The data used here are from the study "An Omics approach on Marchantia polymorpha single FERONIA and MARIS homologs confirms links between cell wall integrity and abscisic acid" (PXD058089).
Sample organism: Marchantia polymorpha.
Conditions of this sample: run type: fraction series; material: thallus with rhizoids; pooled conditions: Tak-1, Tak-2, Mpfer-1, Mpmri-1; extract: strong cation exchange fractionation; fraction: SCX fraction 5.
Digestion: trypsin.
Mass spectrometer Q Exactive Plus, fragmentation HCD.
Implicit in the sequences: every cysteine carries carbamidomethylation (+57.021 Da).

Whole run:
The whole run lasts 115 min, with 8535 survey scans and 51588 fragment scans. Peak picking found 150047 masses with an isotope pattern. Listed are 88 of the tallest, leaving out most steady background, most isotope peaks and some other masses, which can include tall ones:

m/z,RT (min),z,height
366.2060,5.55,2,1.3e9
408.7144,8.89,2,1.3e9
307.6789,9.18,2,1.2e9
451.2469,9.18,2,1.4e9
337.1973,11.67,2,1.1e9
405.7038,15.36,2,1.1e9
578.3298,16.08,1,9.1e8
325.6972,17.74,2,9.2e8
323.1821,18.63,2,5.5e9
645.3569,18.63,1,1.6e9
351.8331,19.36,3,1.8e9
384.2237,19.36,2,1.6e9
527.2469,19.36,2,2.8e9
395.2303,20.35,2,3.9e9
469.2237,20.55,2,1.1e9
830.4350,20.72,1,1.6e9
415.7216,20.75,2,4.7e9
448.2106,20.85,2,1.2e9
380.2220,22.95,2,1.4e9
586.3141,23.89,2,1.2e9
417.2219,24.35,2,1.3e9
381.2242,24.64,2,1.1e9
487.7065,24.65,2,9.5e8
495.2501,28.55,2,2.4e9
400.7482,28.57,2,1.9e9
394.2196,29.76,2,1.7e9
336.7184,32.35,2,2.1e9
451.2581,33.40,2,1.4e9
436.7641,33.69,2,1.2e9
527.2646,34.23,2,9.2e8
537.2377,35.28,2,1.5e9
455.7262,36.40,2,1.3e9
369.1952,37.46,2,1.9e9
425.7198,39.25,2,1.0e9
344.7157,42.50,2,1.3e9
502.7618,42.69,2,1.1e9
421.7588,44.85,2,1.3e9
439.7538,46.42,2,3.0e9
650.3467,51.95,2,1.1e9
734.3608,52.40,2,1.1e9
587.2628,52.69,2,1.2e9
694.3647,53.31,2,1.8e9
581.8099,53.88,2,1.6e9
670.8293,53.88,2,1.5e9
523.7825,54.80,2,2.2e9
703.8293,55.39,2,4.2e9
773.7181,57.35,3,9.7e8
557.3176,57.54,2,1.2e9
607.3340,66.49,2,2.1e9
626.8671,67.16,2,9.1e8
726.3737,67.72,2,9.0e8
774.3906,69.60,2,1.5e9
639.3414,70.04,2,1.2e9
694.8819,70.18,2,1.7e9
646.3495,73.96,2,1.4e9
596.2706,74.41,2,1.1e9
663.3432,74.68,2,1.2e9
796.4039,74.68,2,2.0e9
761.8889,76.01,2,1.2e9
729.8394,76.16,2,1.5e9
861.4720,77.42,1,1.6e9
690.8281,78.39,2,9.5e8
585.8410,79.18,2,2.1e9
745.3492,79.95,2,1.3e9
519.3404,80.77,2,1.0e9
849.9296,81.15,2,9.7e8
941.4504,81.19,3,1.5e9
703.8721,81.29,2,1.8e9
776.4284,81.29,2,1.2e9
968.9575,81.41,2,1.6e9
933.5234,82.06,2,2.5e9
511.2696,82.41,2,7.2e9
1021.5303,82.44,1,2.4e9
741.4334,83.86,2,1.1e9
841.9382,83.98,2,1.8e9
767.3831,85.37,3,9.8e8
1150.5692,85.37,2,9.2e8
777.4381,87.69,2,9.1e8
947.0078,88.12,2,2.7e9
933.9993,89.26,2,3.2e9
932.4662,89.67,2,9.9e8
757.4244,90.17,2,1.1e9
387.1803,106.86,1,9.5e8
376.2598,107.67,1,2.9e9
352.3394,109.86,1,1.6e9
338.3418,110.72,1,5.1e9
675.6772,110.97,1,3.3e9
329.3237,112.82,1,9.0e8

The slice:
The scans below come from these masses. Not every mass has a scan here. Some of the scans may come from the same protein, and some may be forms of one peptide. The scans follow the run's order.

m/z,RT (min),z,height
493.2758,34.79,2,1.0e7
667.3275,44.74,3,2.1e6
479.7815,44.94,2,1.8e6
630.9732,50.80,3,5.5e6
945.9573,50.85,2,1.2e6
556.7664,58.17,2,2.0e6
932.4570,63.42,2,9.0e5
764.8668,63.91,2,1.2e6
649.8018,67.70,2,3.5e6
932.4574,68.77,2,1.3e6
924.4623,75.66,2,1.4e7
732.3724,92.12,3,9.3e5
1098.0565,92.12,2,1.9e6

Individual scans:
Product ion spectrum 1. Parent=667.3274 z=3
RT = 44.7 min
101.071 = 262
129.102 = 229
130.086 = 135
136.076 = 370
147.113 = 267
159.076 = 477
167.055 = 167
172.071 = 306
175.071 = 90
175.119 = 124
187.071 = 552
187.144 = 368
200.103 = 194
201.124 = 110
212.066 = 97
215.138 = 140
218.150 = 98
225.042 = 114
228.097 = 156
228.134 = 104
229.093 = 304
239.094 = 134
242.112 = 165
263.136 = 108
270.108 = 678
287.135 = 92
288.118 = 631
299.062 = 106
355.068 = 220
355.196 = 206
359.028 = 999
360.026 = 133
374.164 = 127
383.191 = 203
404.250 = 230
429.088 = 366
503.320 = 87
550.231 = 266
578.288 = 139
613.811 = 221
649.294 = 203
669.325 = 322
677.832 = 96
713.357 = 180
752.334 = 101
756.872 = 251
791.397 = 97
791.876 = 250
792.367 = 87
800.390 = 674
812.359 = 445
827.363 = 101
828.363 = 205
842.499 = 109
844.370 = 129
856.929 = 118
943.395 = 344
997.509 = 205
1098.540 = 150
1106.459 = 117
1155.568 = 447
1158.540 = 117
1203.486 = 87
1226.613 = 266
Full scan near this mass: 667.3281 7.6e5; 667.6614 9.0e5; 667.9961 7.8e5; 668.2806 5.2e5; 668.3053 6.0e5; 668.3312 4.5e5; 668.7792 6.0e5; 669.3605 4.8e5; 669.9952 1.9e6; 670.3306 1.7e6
Shortlist:
1) DATISSAQAGTGDNHAVSGLK (prob. 0.99)
Protein: Glycosyltransferase (AXG93_2817s1160, A0A176W3X4)
Ion assignments:
101.071  imm Q
129.102  y1-H2O
130.086  y1-NH3
147.113  y1
159.076  a2
175.071  internal-SS
187.071  b2
187.144  internal-TI-CO
200.103  internal-AQ
201.124  internal-IS
215.138  internal-TI
270.108  b3-H2O
287.135  internal-SAQ
288.118  b3
374.164  internal-SSAQ
383.191  b4-H2O
404.250  y4
503.320  y5
578.288  y12++
613.811  y13++
669.325  y14-NH3++
677.832  y14++
713.357  y15++
756.872  y16++
791.397  y17-H2O++
791.876  y17-NH3++
800.390  y17++
828.363  b9-NH3
856.929  y18++
997.509  y10
1098.540  y11
1155.568  y12
1226.613  y13

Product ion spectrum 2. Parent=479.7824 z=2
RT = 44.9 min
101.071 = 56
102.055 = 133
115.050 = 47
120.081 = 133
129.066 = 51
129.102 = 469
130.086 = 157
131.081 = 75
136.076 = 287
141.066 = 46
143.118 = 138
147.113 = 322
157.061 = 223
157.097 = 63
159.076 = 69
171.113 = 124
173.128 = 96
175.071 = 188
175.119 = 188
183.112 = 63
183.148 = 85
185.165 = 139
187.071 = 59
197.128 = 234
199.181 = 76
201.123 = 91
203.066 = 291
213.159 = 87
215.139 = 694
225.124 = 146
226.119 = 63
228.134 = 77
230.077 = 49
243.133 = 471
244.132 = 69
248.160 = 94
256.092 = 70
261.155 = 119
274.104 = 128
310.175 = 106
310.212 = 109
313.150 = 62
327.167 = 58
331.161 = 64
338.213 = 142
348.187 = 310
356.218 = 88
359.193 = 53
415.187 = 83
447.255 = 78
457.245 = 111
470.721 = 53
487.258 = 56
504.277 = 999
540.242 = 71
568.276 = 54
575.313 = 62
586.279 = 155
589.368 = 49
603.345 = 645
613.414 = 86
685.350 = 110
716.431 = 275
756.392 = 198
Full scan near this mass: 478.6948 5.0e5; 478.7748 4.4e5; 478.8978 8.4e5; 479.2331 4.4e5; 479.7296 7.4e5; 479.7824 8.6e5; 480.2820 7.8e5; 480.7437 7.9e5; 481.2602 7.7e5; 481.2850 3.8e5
Shortlist:
1) ELIVGVSNK (prob. 0.99)
Protein: Glycosyltransferase (AXG93_2817s1160, A0A176W3X4)
Ion assignments:
102.055  a1
129.102  y1-H2O
130.086  y1-NH3
147.113  y1
157.097  internal-VG
185.165  internal-IV-CO
213.159  internal-IV
215.139  a2
225.124  b2-H2O
243.133  b2
244.132  y2-NH3
261.155  y2
331.161  y3-NH3
348.187  y3
356.218  b3
447.255  y4
504.277  y5
603.345  y6
716.431  y7
Likely also present: SDAVEFYK/2 at m/z 479.73, with b2 203.066, b3 274.104, y2 310.175, y3 457.245, y5 685.350, y6 756.392

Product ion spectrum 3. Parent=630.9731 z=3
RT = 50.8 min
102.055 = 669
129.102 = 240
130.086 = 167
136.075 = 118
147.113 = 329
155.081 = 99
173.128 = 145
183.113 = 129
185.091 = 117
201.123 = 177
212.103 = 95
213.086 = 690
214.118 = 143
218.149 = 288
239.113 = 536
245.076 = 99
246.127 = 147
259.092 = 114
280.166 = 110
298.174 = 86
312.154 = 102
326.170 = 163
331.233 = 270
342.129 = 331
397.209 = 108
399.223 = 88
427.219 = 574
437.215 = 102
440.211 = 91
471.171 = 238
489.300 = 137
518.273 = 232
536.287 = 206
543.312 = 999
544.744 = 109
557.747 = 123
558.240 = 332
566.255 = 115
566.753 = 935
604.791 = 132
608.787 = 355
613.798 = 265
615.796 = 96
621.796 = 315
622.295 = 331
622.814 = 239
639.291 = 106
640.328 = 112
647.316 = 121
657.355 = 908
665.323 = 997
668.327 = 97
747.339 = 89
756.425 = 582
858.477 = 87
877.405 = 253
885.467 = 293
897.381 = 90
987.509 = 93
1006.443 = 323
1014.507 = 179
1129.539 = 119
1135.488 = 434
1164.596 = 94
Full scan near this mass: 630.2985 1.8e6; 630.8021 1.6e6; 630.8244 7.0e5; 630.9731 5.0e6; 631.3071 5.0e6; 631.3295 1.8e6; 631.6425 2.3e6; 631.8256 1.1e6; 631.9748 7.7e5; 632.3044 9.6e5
Shortlist:
1) THPTVEPDEEVNPDLAK (prob. 0.99)
Protein: Glycosyltransferase (AXG93_2817s1160, A0A176W3X4)
Ion assignments:
102.055  imm E
129.102  y1-H2O
130.086  y1-NH3
147.113  y1
185.091  internal-PD-CO
201.123  y2-NH3
212.103  internal-NP
213.086  internal-PD
214.118  internal-VN
218.149  y2
239.113  b2
245.076  internal-DE
259.092  internal-EE
280.166  internal-PTV-H2O
298.174  internal-PTV
326.170  internal-VEP
331.233  y3
342.129  internal-EPD
397.209  internal-PDLA
427.219  internal-PTVE
437.215  b4
440.211  internal-EVNP
471.171  internal-EPDE
518.273  b5-H2O
536.287  b5
543.312  y5
604.791  y11-H2O++
613.798  y11++
640.328  y6-NH3
647.316  b6-H2O
657.355  y6
665.323  b6
756.425  y7
877.405  b8
885.467  y8
1006.443  b9
1014.507  y9
1129.539  y10
1135.488  b10

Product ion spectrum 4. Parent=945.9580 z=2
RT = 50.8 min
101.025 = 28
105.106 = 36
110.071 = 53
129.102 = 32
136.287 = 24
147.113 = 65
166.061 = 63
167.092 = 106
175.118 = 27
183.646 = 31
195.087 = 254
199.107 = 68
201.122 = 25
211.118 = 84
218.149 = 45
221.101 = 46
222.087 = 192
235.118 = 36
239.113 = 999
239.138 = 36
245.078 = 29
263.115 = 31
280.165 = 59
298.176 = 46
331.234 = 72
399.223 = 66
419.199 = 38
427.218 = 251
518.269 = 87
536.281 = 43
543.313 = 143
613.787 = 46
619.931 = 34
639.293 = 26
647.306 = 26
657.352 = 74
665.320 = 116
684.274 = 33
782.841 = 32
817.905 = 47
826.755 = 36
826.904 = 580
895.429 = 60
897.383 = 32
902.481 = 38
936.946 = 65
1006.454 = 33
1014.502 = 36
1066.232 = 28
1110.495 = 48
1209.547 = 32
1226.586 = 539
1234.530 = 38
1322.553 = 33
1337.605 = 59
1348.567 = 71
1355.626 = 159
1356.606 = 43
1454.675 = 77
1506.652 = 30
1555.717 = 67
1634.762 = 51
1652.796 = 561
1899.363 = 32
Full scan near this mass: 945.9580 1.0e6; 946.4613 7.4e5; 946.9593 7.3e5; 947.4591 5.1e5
The same neutral mass as scan 3, in a different charge state and at about the same time. Shared peaks include scan 3's b9, y1, y2, y3, y5, y6, y9 and y11++.
Shortlist:
1) THPTVEPDEEVNPDLAK (prob. 0.99)
Protein: Glycosyltransferase (AXG93_2817s1160, A0A176W3X4)
Ion assignments:
110.071  imm H
129.102  y1-H2O
147.113  y1
199.107  internal-PT
201.122  y2-NH3
211.118  a2
218.149  y2
221.101  b2-H2O
235.118  internal-HP
239.113  b2
280.165  internal-PTV-H2O
298.176  internal-PTV
331.234  y3
419.199  b4-H2O
427.218  internal-PTVE
518.269  b5-H2O
536.281  b5
543.313  y5
613.787  y11++
639.293  internal-PTVEPD
647.306  b6-H2O
657.352  y6
665.320  b6
817.905  y15-H2O++
826.904  y15++
895.429  y16++
936.946  parent-H2O++
1006.454  b9
1014.502  y9
1209.547  y11-NH3
1226.586  y11
1337.605  y12-H2O
1355.626  y12
1454.675  y13
1634.762  y15-H2O
1652.796  y15

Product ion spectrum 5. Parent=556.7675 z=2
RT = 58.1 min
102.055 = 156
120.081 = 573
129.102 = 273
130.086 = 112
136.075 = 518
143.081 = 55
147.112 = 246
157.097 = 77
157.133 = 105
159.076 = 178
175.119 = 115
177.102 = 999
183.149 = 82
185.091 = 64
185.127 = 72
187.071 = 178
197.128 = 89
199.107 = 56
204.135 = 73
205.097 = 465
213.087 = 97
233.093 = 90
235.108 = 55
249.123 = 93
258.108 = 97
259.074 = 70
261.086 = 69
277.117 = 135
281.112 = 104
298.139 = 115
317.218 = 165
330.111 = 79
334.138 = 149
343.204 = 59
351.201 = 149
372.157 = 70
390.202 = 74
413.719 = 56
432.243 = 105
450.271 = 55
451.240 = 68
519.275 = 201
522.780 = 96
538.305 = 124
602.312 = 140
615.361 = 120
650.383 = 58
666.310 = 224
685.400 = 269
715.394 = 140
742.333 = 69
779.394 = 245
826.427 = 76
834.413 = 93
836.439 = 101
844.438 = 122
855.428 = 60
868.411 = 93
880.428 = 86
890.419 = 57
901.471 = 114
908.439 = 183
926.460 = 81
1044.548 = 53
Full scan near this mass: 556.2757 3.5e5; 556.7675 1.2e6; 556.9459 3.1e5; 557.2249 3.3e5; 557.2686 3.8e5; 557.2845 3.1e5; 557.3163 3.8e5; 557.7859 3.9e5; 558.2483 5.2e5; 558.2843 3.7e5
Shortlist:
1) GFEIM(ox)SN(deam)GLK (prob. 0.99)
Protein: Uncharacterized protein (AXG93_2528s1980, A0A176WNV0)
Ion assignments:
102.055  imm E
120.081  imm F
129.102  y1-H2O
130.086  y1-NH3
147.112  y1
177.102  a2
205.097  b2
249.123  internal-FE-CO
277.117  internal-FE
317.218  y3
334.138  b3
390.202  y7++
432.243  y4
519.275  y5
602.312  y6-CH4SO
666.310  y6
715.394  y7-CH4SO
779.394  y7
844.438  y8-CH4SO
890.419  y8-H2O
908.439  y8

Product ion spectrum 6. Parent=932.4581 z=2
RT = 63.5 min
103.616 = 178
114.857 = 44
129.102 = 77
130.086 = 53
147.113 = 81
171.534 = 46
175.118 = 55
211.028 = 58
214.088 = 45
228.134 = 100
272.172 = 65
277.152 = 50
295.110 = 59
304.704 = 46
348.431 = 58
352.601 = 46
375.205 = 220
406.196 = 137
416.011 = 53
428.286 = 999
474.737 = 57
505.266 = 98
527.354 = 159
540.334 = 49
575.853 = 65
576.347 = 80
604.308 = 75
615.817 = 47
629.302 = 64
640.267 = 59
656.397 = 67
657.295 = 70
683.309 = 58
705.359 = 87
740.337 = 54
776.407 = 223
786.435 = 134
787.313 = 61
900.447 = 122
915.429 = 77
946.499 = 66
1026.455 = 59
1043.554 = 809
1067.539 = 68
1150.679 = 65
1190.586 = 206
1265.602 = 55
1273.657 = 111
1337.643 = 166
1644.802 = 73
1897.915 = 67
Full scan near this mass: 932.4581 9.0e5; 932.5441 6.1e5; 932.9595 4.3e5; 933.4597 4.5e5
Shortlist:
1) LNNGQFM(ox)PAVATGTAPMK (prob. 0.99)
Protein: NADP-dependent oxidoreductase domain-containing protein (AXG93_369s1240, A0A176VSN9)
Ion assignments:
129.102  y1-H2O
130.086  y1-NH3
147.113  y1
228.134  b2
375.205  y3
604.308  y6
657.295  b6-NH3
705.359  y7
946.499  y10
1043.554  y11
1190.586  y12
1273.657  y13-CH4SO
1337.643  y13

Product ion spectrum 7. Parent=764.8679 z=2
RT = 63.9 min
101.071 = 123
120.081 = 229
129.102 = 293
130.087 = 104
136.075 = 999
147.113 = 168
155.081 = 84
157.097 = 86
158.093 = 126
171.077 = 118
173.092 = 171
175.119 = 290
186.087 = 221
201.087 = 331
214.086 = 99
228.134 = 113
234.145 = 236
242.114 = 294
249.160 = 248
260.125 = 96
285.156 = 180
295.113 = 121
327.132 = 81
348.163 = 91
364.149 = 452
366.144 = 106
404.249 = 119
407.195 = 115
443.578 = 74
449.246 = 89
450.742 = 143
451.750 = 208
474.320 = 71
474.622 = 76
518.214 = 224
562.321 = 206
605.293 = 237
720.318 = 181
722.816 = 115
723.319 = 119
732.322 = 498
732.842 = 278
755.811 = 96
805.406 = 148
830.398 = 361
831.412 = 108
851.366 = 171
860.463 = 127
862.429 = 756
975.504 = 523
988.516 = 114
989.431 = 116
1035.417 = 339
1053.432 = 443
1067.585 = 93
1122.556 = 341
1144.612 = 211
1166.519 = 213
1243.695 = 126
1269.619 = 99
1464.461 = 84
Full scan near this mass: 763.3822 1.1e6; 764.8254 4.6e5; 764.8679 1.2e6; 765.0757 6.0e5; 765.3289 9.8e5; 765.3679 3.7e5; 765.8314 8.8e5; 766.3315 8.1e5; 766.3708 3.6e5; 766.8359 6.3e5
Shortlist:
1) STAFM(ox)LGNEGTGLSK (prob. 0.99)
Protein: tRNA/rRNA methyltransferase SpoU type domain-containing protein (Mp_1g17240, A0AAF6AR55)
Ion assignments:
120.081  imm F
129.102  y1-H2O
130.087  y1-NH3
147.113  y1
171.077  b2-H2O
234.145  y2
242.114  b3-H2O
260.125  b3
285.156  internal-LGN
404.249  y4
407.195  b4
562.321  y6
805.406  y8
862.429  y9
975.504  y10
1122.556  y11
1269.619  y12

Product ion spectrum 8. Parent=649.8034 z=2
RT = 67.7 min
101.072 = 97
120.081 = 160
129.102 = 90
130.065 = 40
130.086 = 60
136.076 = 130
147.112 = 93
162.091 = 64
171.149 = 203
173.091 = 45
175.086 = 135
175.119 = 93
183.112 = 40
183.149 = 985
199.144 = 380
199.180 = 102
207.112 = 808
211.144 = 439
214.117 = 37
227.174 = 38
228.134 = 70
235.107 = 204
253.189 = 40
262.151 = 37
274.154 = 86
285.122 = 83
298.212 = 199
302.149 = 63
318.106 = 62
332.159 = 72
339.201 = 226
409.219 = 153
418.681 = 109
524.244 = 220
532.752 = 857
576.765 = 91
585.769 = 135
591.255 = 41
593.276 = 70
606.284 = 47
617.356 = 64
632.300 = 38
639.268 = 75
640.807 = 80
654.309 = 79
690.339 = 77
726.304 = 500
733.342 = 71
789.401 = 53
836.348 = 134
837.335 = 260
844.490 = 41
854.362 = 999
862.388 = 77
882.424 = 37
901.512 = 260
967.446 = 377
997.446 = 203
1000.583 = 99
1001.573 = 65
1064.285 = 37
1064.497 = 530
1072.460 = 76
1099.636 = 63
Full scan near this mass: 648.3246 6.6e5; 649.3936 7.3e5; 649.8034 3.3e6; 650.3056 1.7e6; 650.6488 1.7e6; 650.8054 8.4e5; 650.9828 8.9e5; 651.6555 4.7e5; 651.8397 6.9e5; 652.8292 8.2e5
Shortlist:
1) SFPIQSDDFSR (prob. 0.99)
Protein: Uncharacterized protein (AXG93_2528s1980, A0A176WNV0)
Ion assignments:
101.072  imm Q
120.081  imm F
175.119  y1
183.149  internal-PI-CO
207.112  a2
211.144  internal-PI
235.107  b2
262.151  y2
332.159  b3
339.201  internal-PIQ
409.219  y3
418.681  y7-H2O++
524.244  y4
532.752  y9++
606.284  y10++
639.268  y5
726.304  y6
836.348  y7-H2O
837.335  y7-NH3
854.362  y7
967.446  y8
1064.497  y9

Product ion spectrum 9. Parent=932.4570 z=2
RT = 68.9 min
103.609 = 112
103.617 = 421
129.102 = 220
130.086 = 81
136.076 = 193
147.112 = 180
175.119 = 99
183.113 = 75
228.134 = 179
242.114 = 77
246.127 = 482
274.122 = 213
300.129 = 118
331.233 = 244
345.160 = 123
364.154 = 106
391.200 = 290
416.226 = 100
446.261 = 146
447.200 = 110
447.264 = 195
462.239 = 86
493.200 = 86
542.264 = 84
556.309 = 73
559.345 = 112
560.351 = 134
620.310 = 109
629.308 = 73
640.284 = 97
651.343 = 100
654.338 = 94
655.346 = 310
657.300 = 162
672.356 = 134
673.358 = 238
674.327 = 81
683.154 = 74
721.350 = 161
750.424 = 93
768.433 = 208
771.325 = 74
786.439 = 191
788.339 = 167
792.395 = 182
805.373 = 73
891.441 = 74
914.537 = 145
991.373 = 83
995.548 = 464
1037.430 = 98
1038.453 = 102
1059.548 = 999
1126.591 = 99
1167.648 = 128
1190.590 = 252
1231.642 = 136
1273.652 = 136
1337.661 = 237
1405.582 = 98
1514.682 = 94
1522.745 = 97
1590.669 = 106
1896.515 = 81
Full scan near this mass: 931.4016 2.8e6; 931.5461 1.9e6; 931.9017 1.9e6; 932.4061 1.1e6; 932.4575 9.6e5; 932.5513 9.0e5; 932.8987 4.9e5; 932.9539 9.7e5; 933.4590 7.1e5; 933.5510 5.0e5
Same precursor as scan 6, but 5 min later. A modification may sit on another residue here, which would move the fragments between the two sites. Shared peaks include scan 6's b2, y1, y12 and y13.
Shortlist:
1) LNNGQFMPAVATGTAPM(ox)K (prob. 0.99)
Protein: NADP-dependent oxidoreductase domain-containing protein (AXG93_369s1240, A0A176VSN9)
Ion assignments:
129.102  y1-H2O
130.086  y1-NH3
147.112  y1
228.134  b2
300.129  internal-NGQ
391.200  y3
447.200  internal-NGQF
462.239  y4
556.309  y6-CH4SO
620.310  y6
657.300  b6-NH3
674.327  b6
721.350  y7
788.339  b7-NH3
792.395  y8
805.373  b7
995.548  y11-CH4SO
1059.548  y11
1126.591  y12-CH4SO
1190.590  y12
1337.661  y13
1522.745  y15

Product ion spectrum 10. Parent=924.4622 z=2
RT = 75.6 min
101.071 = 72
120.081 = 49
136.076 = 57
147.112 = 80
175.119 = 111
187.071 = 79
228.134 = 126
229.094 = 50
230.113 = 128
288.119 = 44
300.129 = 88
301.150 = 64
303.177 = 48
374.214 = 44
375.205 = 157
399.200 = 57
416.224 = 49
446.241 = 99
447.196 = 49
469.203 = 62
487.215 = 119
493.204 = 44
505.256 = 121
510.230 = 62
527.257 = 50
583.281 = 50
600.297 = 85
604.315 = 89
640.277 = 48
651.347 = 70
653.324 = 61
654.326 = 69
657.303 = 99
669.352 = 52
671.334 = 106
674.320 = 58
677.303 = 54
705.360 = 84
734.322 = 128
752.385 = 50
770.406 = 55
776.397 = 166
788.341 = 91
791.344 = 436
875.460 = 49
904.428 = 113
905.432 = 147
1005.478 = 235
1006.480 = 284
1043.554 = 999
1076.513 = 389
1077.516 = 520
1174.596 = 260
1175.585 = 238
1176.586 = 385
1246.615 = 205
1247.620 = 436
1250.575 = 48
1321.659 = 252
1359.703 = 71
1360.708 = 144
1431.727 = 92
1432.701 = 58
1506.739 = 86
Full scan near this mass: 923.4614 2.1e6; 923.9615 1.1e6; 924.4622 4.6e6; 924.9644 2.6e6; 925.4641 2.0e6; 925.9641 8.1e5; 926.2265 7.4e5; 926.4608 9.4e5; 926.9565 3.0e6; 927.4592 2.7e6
Against scan 9, the neutral mass is about 15.99 Da lighter. Shared peaks include scan 9's b2, b6 and y1. Shifted by that mass: scan 9's y3 to 375.205, y4 to 446.241, y6 to 604.315, y7 to 705.360, y8 to 776.397.
Shortlist:
1) LNNGQFMPAVATGTAPMK (prob. 0.99)
Protein: NADP-dependent oxidoreductase domain-containing protein (AXG93_369s1240, A0A176VSN9)
Ion assignments:
101.071  imm Q
120.081  imm F
147.112  y1
228.134  b2
230.113  internal-ATG
300.129  internal-NGQ
375.205  y3
399.200  b4
446.241  y4
447.196  internal-NGQF
510.230  b5-NH3
527.257  b5
604.315  y6
657.303  b6-NH3
674.320  b6
705.360  y7
776.397  y8
788.341  b7-NH3
875.460  y9
1043.554  y11
1174.596  y12
1321.659  y13
1432.701  y14-NH3
1506.739  y15

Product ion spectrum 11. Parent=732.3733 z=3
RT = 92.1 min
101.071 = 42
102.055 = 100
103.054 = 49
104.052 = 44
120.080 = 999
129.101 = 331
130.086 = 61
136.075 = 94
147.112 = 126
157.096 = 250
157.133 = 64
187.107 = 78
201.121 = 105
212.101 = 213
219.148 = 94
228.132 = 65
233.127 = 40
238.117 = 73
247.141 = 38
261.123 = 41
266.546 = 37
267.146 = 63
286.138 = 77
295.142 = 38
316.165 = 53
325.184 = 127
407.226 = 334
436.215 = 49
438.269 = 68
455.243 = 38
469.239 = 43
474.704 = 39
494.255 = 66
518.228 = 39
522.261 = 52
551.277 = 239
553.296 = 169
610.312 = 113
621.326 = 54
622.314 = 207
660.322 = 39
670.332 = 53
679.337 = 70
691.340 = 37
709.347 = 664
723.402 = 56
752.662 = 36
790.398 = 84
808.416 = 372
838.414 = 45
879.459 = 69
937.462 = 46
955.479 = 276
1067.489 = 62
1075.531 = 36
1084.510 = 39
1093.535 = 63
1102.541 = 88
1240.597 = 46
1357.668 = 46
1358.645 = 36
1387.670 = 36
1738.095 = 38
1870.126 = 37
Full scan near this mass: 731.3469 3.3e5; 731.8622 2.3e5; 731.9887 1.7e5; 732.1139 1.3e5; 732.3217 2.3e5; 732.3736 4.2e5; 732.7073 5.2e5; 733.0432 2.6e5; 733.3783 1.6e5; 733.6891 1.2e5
Shortlist:
1) GVEPNIIDPGTFFVSAGSPYK (prob. 0.99)
Protein: NADP-dependent oxidoreductase domain-containing protein (AXG93_369s1240, A0A176VSN9)
Ion assignments:
102.055  imm E
120.080  imm F
129.101  a2
130.086  y1-NH3
136.075  imm Y
147.112  y1
157.096  b2
187.107  internal-VS
212.101  internal-PN
219.148  internal-FV-CO
228.132  internal-NI
233.127  internal-PY-CO
247.141  internal-FV
261.123  internal-PY
267.146  internal-FF-CO
286.138  b3
295.142  internal-FF
325.184  internal-PNI
407.226  y3
438.269  internal-PNII
469.239  y9-H2O++
494.255  y4
551.277  y5
553.296  internal-PNIID
610.312  b6
622.314  y6
670.332  y13-H2O++
679.337  y13++
691.340  y7-H2O
709.347  y7
723.402  b7
790.398  y8-H2O
808.416  y8
838.414  b8
937.462  y9-H2O
955.479  y9
1075.531  b11-H2O
1093.535  b11
1102.541  y10
1240.597  b12
1357.668  y13
1387.670  b13

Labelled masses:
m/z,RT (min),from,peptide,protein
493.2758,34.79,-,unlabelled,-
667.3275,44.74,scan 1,DATISSAQAGTGDNHAVSGLK,Glycosyltransferase (A0A176W3X4)
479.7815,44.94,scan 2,ELIVGVSNK,Glycosyltransferase (A0A176W3X4)
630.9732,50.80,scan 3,THPTVEPDEEVNPDLAK,Glycosyltransferase (A0A176W3X4)
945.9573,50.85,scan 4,THPTVEPDEEVNPDLAK,Glycosyltransferase (A0A176W3X4)
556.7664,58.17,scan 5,GFEIM(ox)SN(deam)GLK,Uncharacterized protein (A0A176WNV0)
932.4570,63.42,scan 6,LNNGQFM(ox)PAVATGTAPMK,NADP-dependent oxidoreductase domain-containing protein (A0A176VSN9)
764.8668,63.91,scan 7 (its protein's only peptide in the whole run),STAFM(ox)LGNEGTGLSK,tRNA/rRNA methyltransferase SpoU type domain-containing protein (A0AAF6AR55) (rests on one peptide)
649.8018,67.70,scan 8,SFPIQSDDFSR,Uncharacterized protein (A0A176WNV0)
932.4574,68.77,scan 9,LNNGQFMPAVATGTAPM(ox)K,NADP-dependent oxidoreductase domain-containing protein (A0A176VSN9)
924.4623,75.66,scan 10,LNNGQFMPAVATGTAPMK,NADP-dependent oxidoreductase domain-containing protein (A0A176VSN9)
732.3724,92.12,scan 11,GVEPNIIDPGTFFVSAGSPYK,NADP-dependent oxidoreductase domain-containing protein (A0A176VSN9)
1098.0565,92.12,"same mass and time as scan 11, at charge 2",GVEPNIIDPGTFFVSAGSPYK,NADP-dependent oxidoreductase domain-containing protein (A0A176VSN9)

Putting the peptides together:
- Scans 1, 2, 3 and 4: 3 peptides of Glycosyltransferase (AXG93_2817s1160, A0A176W3X4). These scans cover residues 144-160, 170-178 and 223-243 of its 441 residues.
- Scans 5 and 8: 2 peptides of Uncharacterized protein (AXG93_2528s1980, A0A176WNV0). These scans cover residues 124-134 and 229-238 of its 483 residues.
- Scans 6, 9, 10 and 11: 2 peptides of NADP-dependent oxidoreductase domain-containing protein (AXG93_369s1240, A0A176VSN9). These scans cover residues 12-29 and 293-313 of its 322 residues.